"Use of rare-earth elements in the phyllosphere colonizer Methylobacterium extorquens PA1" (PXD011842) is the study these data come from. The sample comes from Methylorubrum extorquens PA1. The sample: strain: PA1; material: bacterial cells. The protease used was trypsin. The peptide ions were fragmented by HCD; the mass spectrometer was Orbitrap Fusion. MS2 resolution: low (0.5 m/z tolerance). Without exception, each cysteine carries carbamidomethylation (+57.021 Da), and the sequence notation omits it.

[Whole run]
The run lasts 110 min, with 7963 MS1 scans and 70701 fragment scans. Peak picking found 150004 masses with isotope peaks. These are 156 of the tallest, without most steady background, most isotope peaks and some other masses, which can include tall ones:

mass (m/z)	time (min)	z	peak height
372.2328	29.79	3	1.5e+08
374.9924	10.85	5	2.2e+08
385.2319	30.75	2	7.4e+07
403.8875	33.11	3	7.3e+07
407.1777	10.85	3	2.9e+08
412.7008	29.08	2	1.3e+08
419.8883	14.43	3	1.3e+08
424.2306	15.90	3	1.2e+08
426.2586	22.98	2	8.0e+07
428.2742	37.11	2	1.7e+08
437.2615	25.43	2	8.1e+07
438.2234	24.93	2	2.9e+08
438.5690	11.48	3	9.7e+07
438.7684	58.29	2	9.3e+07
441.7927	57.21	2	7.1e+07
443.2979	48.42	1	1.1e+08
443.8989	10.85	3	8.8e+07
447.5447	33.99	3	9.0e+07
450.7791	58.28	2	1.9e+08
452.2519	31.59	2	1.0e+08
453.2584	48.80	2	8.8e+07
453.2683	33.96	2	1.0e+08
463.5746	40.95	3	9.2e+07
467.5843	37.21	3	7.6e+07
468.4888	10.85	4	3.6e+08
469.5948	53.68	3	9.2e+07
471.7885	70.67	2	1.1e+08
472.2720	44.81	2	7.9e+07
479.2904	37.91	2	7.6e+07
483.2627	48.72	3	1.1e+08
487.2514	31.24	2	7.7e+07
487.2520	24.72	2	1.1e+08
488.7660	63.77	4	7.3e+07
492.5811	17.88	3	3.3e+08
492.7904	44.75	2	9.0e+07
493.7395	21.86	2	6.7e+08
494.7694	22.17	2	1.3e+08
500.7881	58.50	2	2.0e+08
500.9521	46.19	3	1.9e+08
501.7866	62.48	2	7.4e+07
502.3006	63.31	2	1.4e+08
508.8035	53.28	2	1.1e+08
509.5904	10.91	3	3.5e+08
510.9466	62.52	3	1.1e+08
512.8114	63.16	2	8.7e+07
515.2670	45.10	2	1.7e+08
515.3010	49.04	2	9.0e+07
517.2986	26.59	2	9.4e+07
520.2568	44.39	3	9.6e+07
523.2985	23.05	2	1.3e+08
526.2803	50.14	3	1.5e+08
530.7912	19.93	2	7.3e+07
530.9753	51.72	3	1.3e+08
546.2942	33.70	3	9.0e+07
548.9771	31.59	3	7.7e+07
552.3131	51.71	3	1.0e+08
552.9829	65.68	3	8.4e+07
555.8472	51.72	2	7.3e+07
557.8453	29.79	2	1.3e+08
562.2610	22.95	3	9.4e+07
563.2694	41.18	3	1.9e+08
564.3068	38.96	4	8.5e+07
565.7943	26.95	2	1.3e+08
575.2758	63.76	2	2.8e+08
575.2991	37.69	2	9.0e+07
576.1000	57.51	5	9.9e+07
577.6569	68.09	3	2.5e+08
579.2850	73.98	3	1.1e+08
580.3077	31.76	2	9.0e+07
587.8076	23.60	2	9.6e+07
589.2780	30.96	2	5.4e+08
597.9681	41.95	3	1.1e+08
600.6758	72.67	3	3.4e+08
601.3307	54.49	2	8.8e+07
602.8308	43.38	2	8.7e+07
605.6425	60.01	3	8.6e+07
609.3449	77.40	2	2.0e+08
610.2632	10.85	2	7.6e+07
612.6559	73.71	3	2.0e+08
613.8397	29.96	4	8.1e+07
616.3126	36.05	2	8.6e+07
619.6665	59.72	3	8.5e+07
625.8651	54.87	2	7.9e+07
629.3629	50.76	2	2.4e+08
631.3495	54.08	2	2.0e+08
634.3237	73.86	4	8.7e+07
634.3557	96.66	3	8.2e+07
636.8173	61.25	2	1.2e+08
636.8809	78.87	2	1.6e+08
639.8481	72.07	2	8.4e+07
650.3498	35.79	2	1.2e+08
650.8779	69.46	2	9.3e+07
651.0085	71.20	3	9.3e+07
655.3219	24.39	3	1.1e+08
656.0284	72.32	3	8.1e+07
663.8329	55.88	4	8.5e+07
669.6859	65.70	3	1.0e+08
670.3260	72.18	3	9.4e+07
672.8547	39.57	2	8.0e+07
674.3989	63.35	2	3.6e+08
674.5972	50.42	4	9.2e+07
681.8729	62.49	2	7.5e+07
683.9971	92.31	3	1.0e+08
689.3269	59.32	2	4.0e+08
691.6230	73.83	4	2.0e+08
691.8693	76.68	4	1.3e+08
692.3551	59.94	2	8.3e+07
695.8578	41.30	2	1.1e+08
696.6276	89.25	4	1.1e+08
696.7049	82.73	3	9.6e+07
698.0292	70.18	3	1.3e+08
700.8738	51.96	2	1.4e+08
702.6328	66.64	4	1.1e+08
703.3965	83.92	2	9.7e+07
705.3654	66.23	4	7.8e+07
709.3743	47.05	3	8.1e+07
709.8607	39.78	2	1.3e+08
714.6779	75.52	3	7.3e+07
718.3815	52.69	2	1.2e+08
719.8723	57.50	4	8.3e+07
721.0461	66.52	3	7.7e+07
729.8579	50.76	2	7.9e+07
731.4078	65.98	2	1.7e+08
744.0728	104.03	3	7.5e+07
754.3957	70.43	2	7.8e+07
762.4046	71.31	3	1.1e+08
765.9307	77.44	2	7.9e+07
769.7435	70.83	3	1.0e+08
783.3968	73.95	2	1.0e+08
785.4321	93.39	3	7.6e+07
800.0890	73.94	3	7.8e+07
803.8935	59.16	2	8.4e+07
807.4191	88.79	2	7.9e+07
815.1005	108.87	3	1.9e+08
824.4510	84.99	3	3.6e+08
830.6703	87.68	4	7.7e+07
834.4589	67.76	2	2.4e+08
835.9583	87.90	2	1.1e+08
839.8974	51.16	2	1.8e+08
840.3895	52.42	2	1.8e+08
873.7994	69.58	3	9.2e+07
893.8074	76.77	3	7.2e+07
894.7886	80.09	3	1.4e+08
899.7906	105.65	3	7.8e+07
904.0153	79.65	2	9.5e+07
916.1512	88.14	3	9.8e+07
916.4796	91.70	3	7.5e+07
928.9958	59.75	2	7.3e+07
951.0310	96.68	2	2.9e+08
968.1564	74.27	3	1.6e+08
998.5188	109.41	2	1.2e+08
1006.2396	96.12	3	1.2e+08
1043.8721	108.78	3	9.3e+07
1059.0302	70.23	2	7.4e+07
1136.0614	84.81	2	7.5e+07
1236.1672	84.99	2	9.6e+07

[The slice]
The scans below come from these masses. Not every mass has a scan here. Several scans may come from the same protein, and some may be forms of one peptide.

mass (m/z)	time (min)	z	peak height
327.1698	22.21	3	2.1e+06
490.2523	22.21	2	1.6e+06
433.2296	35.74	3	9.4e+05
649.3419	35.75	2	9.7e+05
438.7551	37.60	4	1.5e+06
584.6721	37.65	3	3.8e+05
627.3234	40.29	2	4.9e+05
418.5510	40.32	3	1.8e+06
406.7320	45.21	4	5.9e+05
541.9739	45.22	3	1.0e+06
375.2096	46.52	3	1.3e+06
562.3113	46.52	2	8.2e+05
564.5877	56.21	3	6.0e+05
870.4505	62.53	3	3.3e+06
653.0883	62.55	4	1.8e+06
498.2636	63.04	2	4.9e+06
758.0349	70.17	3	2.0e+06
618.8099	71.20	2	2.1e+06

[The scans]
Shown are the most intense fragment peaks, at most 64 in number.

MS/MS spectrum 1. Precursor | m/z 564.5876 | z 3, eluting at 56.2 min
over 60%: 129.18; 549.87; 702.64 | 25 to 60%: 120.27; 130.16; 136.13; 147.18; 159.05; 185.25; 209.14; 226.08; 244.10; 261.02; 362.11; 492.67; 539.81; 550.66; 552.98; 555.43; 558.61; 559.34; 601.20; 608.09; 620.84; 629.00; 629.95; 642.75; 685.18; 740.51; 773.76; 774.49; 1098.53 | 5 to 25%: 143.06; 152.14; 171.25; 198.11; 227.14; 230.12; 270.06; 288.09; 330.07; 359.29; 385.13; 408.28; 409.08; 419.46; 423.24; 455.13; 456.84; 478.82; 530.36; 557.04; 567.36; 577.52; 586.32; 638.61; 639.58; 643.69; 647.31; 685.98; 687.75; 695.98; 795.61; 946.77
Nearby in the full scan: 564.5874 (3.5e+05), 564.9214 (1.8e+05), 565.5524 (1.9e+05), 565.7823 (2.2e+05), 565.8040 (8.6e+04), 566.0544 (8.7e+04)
Candidate sequences: {"(pyro)-QPDKDRMEDWFNK": 0.99}
From: Acetolactate synthase (KEC54_27820, A0AAX3WHF4, Methylorubrum extorquens)
Annotation: 120.27: imm. F, 129.18: y(1)-H2O, 147.18: y(1), 159.05: imm. W, 209.14: b(2), 261.02: y(2), 362.11: b(6)++, 408.28: y(3), 492.67: b(8)++, 549.87: b(9)++, 558.61: precursor-H2O+++, 567.36: b(5), 620.84: y(9)++, 642.75: b(10)++, 685.18: y(10)++, 773.76: b(12)++, 1098.53: b(9)

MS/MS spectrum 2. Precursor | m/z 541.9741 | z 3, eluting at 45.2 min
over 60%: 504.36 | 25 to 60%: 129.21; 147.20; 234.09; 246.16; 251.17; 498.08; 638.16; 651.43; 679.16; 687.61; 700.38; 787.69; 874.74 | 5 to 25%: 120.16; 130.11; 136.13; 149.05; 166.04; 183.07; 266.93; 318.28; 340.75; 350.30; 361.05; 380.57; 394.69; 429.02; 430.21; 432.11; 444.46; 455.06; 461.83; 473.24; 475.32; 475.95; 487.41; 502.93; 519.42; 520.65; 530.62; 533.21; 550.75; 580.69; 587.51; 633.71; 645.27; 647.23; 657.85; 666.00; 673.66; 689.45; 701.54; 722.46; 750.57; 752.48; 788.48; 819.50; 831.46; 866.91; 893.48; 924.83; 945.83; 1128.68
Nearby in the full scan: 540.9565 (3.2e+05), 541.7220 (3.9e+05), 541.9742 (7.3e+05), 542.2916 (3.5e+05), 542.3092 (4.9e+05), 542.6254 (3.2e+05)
Candidate sequences: {"IHVDVDASSINKVVK": 0.99}
From: Acetolactate synthase (KEC54_27820, A0AAX3WHF4, Methylorubrum extorquens)
Annotation: 129.21: y(1)-H2O, 147.20: y(1), 246.16: y(2), 251.17: b(2), 350.30: b(3), 394.69: y(7)++, 473.24: y(4) or y(9)++, 504.36: y(14)+++, 519.42: b(10)++, 580.69: y(11)++, 587.51: y(5), 638.16: y(12)++, 687.61: y(13)++, 700.38: y(6), 701.54: y(6) iso1, 750.57: b(7), 787.69: y(7), 819.50: b(8)-H2O, 874.74: y(8), 945.83: y(9)

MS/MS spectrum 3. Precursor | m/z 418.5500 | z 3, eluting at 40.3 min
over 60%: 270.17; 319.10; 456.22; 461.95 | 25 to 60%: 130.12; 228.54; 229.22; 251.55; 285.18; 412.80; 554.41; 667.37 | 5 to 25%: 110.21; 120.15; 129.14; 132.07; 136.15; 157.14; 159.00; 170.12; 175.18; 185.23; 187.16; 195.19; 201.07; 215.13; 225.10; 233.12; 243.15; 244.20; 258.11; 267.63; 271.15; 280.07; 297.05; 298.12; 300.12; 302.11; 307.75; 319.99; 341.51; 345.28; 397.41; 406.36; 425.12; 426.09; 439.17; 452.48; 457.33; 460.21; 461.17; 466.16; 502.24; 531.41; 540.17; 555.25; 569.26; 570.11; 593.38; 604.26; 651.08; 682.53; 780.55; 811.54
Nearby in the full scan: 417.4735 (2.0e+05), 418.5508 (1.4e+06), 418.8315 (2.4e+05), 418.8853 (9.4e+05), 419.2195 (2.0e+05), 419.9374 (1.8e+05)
Candidate sequences: {"QWQELLHGSR": 0.99}
From: Acetolactate synthase (KEC54_27820, A0AAX3WHF4, Methylorubrum extorquens)
Annotation: 110.21: imm. H, 157.14: y(1)-H2O, 159.00: imm. W, 175.18: y(1), 228.54: y(6)+++ or y(4)++, 285.18: y(5)++, 297.05: b(2)-H2O, 298.12: b(2)-NH3, 302.11: y(3)-NH3, 319.10: y(3), 406.36: y(7)++, 412.80: precursor-H2O+++, 425.12: b(3)-H2O, 426.09: b(3)-NH3, 439.17: y(4)-NH3, 456.22: y(4), 457.33: y(4) iso1, 540.17: b(9)++, 569.26: y(5), 570.11: y(5) iso1, 682.53: y(6), 811.54: y(7)

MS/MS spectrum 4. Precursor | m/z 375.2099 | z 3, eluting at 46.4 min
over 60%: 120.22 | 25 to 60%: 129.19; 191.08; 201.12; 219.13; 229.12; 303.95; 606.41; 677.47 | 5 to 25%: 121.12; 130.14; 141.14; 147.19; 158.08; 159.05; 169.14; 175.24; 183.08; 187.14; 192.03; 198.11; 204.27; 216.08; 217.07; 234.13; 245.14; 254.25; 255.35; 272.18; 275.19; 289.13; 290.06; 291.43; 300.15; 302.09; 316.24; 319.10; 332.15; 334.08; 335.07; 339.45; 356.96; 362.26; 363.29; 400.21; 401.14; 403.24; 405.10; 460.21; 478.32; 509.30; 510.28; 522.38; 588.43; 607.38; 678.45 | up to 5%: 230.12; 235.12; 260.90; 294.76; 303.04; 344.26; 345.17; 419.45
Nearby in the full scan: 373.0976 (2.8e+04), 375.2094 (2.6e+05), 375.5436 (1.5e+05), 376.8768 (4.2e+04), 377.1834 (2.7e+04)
Candidate sequences: {"LDAFAPFSKK": 0.99}
From: Acetolactate synthase (KEC54_27820, A0AAX3WHF4, Methylorubrum extorquens)
Annotation: 120.22: imm. F, 129.19: y(1)-H2O, 147.19: y(1), 201.12: a(2), 229.12: b(2), 255.35: y(4)++, 272.18: a(3), 275.19: y(2), 300.15: b(3), 303.95: y(5)++, 339.45: y(6)++, 344.26: y(3)-H2O, 362.26: y(3), 509.30: y(4), 606.41: y(5), 607.38: y(5) iso1, 677.47: y(6), 678.45: y(6) iso1

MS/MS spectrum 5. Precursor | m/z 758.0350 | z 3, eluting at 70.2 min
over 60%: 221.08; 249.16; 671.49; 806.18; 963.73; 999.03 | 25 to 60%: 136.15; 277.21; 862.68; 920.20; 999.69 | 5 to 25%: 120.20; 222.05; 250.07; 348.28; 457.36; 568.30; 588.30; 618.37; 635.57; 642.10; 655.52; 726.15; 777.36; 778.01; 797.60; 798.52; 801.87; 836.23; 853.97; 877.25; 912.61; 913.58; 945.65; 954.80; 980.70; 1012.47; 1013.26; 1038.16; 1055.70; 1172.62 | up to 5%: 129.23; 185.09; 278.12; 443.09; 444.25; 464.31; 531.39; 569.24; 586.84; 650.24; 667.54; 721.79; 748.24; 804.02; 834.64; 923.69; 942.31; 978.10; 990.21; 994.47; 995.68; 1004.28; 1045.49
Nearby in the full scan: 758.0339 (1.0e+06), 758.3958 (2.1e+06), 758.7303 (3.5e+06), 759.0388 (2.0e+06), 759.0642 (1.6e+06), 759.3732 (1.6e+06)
Candidate sequences: {"TFVTTEVGQHQMWAAQYFK": 0.99}
From: Acetolactate synthase (KEC54_27820, A0AAX3WHF4, Methylorubrum extorquens)
Annotation: 120.20: imm. F, 129.23: y(1)-H2O, 136.15: imm. Y, 221.08: a(2), 249.16: b(2), 277.21: y(2)-NH3, 348.28: b(3), 457.36: y(3), 586.84: y(9)++, 655.52: y(10)++, 671.49: b(12)-H2O++, 797.60: y(13)++, 912.61: y(15)++, 913.58: y(7), 945.65: b(9)-H2O, 990.21: b(17)++, 1012.47: y(17)++, 1172.62: y(9)

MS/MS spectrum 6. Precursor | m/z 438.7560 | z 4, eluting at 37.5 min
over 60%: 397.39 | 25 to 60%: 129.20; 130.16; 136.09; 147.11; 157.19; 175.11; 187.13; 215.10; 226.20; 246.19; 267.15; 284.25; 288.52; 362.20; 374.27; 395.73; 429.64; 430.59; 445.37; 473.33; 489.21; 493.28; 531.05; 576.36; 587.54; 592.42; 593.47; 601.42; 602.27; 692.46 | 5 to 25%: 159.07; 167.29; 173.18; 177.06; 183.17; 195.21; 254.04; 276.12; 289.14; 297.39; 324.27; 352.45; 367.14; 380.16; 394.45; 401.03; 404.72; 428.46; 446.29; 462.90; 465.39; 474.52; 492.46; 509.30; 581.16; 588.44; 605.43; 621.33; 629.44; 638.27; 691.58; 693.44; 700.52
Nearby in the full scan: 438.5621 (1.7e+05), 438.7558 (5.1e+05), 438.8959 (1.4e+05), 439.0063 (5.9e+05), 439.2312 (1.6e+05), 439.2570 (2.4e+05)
Compared with scan 2, this peptide measures about 128.09 Da heavier. The peaks in common include scan 2's y(1), y(2), y(5), y(6) and y(7)++.
Candidate sequences: {"KIHVDVDASSINKVVK": 0.99}
From: Acetolactate synthase (KEC54_27820, A0AAX3WHF4, Methylorubrum extorquens)
Annotation: 129.20: y(1)-H2O, 147.11: y(1), 246.19: y(2), 297.39: b(5)++, 362.20: b(3)-NH3, 394.45: y(7)++, 473.33: y(4), 531.05: y(10)++, 576.36: b(5)-NH3, 587.54: y(5), 692.46: b(6), 693.44: b(6) iso1, 700.52: y(6)

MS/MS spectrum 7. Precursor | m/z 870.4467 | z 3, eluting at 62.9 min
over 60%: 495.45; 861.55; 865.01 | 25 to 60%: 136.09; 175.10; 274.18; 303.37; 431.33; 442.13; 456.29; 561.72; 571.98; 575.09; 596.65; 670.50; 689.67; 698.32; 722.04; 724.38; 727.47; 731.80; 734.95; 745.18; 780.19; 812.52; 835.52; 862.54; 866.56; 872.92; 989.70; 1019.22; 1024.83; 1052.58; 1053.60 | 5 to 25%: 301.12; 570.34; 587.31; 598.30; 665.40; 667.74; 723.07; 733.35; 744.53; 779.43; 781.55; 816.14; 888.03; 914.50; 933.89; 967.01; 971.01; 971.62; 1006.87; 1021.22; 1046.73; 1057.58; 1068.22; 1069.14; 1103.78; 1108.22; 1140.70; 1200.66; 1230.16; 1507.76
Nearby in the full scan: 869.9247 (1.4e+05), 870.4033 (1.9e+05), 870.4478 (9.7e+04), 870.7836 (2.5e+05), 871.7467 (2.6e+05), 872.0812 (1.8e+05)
Candidate sequences: {"SRDCLAYWPSGTIIKPQYAVQR": 0.90}
From: Acetolactate synthase (KEC54_27820, A0AAX3WHF4, Methylorubrum extorquens)
Annotation: 136.09: imm. Y, 175.10: y(1), 303.37: y(2), 431.33: y(7)++, 456.29: y(4)-NH3, 495.45: y(8)++, 722.04: y(13)-H2O++, 779.43: y(14)++, 861.55: y(7), 862.54: y(7) iso1, 866.56: b(7), 872.92: y(15)++, 971.62: y(8)-H2O, 989.70: y(8), 1052.58: b(8), 1069.14: b(18)++, 1507.76: b(13)

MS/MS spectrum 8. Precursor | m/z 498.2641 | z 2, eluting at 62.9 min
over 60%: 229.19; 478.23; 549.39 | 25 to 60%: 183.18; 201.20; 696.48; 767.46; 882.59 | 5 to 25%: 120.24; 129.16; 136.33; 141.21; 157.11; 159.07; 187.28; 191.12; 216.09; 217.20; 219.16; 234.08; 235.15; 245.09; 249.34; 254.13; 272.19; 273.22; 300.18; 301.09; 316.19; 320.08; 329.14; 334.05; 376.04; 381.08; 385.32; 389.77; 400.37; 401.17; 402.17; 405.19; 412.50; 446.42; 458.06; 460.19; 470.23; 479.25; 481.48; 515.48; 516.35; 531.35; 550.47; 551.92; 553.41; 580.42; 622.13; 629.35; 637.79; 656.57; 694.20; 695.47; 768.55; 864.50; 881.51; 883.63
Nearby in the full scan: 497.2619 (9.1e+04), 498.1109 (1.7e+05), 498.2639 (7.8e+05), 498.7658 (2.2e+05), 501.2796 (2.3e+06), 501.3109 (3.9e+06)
Against scan 4, this peptide measures about 128.09 Da lighter. Shared peaks include that scan's b(2) and b(3). Moved by the same mass: that scan's y(3) to 234.08 (y(2) here), y(4) to 381.08 (y(3) here), y(5) to 478.23 (y(4) here), y(6) to 549.39 (y(5) here).
Candidate sequences: {"LDAFAPFSK": 0.99}
From: Acetolactate synthase (KEC54_27820, A0AAX3WHF4, Methylorubrum extorquens)
Annotation: 120.24: imm. F, 129.16: y(1)-H2O, 201.20: a(2), 216.09: y(2)-H2O, 229.19: b(2), 234.08: y(2), 272.19: a(3), 300.18: b(3), 381.08: y(3), 478.23: y(4), 479.25: y(4) iso1, 531.35: y(5)-H2O, 549.39: y(5), 550.47: y(5) iso1, 696.48: y(6), 767.46: y(7), 768.55: y(7) iso1, 864.50: y(8)-H2O, 882.59: y(8), 883.63: y(8) iso1

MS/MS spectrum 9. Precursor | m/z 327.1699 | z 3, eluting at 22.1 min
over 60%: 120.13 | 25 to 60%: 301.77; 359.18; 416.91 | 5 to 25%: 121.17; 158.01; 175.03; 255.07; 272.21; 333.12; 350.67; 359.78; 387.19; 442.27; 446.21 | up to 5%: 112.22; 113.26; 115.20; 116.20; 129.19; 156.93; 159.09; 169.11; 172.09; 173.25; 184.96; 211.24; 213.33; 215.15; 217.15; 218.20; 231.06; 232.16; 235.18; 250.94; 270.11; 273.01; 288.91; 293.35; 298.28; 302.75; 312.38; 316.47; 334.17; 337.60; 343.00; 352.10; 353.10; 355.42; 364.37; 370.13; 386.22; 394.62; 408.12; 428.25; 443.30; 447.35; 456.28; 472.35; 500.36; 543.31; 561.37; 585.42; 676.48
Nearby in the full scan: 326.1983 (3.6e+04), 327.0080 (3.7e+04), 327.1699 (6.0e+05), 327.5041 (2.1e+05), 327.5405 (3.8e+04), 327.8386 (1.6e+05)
Candidate sequences: {"FDDRITGR": 0.99}
From: Acetolactate synthase (KEC54_27820, A0AAX3WHF4, Methylorubrum extorquens)
Annotation: 120.13: imm. F, 175.03: y(1), 232.16: y(2), 301.77: y(5)++, 333.12: y(3), 359.18: y(6)++, 416.91: y(7)++, 446.21: y(4), 447.35: y(4) iso1

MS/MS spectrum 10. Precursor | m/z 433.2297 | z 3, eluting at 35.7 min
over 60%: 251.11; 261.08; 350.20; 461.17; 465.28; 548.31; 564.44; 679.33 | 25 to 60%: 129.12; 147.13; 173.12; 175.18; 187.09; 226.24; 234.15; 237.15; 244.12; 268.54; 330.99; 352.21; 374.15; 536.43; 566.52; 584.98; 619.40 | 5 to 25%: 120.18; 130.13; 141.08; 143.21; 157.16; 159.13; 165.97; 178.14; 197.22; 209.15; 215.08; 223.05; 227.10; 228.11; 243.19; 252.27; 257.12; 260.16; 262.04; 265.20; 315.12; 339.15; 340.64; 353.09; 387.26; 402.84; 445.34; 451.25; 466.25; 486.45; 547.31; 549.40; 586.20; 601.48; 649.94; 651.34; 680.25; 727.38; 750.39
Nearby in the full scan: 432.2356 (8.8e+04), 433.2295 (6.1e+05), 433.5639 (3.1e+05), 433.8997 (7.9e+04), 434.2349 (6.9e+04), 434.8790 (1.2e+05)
Compared with scan 2, the neutral mass is about 326.23 Da lighter. Shared peaks include that scan's b(2), b(3), b(7) and y(1). Moved by the same mass: scan 2's y(5) to 261.08 (y(2) here), y(6) to 374.15 (y(3) here), y(7) to 461.17 (y(4) here), y(8) to 548.31 (y(5) here), y(9) to 619.40 (y(6) here).
Candidate sequences: {"IHVDVDASSINK": 0.99}
From: Acetolactate synthase (KEC54_27820, A0AAX3WHF4, Methylorubrum extorquens)
Annotation: 129.12: y(1)-H2O, 147.13: y(1), 223.05: a(2), 251.11: b(2), 261.08: y(2), 350.20: b(3), 374.15: y(3), 461.17: y(4), 465.28: b(4), 466.25: b(4) iso1, 548.31: y(5), 549.40: y(5) iso1, 564.44: b(5), 619.40: y(6), 679.33: b(6), 680.25: b(6) iso1, 750.39: b(7)

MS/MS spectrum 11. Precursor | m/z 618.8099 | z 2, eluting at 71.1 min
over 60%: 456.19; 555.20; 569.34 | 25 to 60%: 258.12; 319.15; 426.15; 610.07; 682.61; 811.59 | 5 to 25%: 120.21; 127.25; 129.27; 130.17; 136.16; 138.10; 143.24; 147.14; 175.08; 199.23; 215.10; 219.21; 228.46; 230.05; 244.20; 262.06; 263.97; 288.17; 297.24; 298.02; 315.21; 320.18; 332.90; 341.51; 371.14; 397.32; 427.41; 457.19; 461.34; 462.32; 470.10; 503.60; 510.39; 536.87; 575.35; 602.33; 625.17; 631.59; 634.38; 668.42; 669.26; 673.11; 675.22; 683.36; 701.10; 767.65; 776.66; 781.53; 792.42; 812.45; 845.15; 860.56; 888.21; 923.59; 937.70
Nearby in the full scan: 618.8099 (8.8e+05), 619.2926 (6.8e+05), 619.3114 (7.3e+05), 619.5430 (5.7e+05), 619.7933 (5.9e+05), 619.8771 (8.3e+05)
Compared with scan 3, this peptide measures about 17.02 Da lighter. The peaks in common include that scan's y(1), y(3), y(4), y(5), y(6) and y(7).
Candidate sequences: {"(pyro)-QWQELLHGSR": 0.99}
From: Acetolactate synthase (KEC54_27820, A0AAX3WHF4, Methylorubrum extorquens)
Annotation: 175.08: y(1), 244.20: y(2)-H2O, 262.06: y(2), 298.02: b(2), 319.15: y(3), 426.15: b(3), 456.19: y(4), 457.19: y(4) iso1, 555.20: b(4), 569.34: y(5), 610.07: precursor-H2O++, 668.42: b(5), 669.26: b(5) iso1, 682.61: y(6), 811.59: y(7), 812.45: y(7) iso1

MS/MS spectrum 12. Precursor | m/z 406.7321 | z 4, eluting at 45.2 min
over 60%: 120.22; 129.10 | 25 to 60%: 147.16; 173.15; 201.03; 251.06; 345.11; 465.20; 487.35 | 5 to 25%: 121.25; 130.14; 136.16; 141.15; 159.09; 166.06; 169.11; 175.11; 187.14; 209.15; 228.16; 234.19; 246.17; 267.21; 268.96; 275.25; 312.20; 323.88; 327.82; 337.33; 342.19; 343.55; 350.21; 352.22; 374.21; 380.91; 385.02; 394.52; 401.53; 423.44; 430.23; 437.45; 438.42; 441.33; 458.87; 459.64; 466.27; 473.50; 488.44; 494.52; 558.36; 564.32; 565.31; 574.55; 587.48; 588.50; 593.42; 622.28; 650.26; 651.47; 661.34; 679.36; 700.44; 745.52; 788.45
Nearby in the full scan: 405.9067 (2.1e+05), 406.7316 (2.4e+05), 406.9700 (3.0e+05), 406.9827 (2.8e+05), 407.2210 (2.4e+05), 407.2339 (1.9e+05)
The same neutral mass as scan 2, at another charge and at about the same time. The peaks in common include scan 2's b(2), b(3), y(1), y(2), y(5), y(6) and y(7)++.
Candidate sequences: {"IHVDVDASSINKVVK": 0.99}
From: Acetolactate synthase (KEC54_27820, A0AAX3WHF4, Methylorubrum extorquens)
Annotation: 129.10: y(1)-H2O, 147.16: y(1), 246.17: y(2), 251.06: b(2), 345.11: y(3), 350.21: b(3), 394.52: y(7)++, 465.20: b(4), 466.27: b(4) iso1, 473.50: y(9)++ or y(4), 564.32: b(5), 565.31: b(5) iso1, 587.48: y(5), 661.34: b(6)-H2O, 679.36: b(6), 700.44: y(6)

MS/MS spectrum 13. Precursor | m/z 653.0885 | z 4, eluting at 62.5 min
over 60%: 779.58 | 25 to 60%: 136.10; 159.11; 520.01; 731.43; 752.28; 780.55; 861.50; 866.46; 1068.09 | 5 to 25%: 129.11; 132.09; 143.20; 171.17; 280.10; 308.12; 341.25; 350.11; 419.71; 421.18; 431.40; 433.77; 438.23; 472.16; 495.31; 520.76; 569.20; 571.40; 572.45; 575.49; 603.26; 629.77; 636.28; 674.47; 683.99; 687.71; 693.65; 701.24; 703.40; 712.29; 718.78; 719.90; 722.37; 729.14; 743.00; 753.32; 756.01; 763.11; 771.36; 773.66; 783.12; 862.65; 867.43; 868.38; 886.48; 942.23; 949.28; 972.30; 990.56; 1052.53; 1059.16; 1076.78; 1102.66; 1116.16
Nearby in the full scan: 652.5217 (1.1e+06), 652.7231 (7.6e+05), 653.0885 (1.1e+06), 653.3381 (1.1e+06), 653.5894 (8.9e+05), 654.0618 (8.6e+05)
Same neutral mass as scan 7, at another charge and at about the same time. Shared peaks include that scan's b(7), b(8), y(7), y(7)++ and y(14)++.
Candidate sequences: {"SRDCLAYWPSGTIIKPQYAVQR": 0.90}
From: Acetolactate synthase (KEC54_27820, A0AAX3WHF4, Methylorubrum extorquens)
Annotation: 136.10: imm. Y, 159.11: imm. W, 341.25: b(3)-H2O, 431.40: y(7)++, 433.77: b(7)++ or y(11)-H2O+++, 520.01: y(14)+++, 575.49: b(9)++, 636.28: y(5), 687.71: y(12)++, 703.40: b(6), 779.58: y(14)++, 861.50: y(7), 862.65: y(7) iso1, 866.46: b(7), 867.43: b(7) iso1, 1052.53: b(8), 1102.66: y(9)

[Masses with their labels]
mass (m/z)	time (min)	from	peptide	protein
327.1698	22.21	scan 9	FDDRITGR	Acetolactate synthase (A0AAX3WHF4)
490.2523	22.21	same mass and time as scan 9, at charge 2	FDDRITGR	Acetolactate synthase (A0AAX3WHF4)
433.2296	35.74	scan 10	IHVDVDASSINK	Acetolactate synthase (A0AAX3WHF4)
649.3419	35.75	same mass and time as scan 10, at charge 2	IHVDVDASSINK	Acetolactate synthase (A0AAX3WHF4)
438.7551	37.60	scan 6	KIHVDVDASSINKVVK	Acetolactate synthase (A0AAX3WHF4)
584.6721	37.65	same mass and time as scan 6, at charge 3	KIHVDVDASSINKVVK	Acetolactate synthase (A0AAX3WHF4)
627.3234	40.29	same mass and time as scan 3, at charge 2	QWQELLHGSR	Acetolactate synthase (A0AAX3WHF4)
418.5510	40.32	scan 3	QWQELLHGSR	Acetolactate synthase (A0AAX3WHF4)
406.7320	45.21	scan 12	IHVDVDASSINKVVK	Acetolactate synthase (A0AAX3WHF4)
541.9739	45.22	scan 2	IHVDVDASSINKVVK	Acetolactate synthase (A0AAX3WHF4)
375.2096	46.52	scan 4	LDAFAPFSKK	Acetolactate synthase (A0AAX3WHF4)
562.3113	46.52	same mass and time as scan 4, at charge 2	LDAFAPFSKK	Acetolactate synthase (A0AAX3WHF4)
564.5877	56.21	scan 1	(pyro)-QPDKDRMEDWFNK	Acetolactate synthase (A0AAX3WHF4)
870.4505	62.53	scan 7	SRDCLAYWPSGTIIKPQYAVQR	Acetolactate synthase (A0AAX3WHF4)
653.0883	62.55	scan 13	SRDCLAYWPSGTIIKPQYAVQR	Acetolactate synthase (A0AAX3WHF4)
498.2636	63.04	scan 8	LDAFAPFSK	Acetolactate synthase (A0AAX3WHF4)
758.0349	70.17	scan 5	TFVTTEVGQHQMWAAQYFK	Acetolactate synthase (A0AAX3WHF4)
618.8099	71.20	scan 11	(pyro)-QWQELLHGSR	Acetolactate synthase (A0AAX3WHF4)

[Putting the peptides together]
- Scans 1, 2, 3, 4, 5, 6, 7, 8, 9, 10, 11, 12 and 13: 10 peptides of Acetolactate synthase (KEC54_27820, A0AAX3WHF4, Methylorubrum extorquens). These scans cover residues 285-317, 343-355, 361-382, 392-410 and 486-495 of its 591 residues.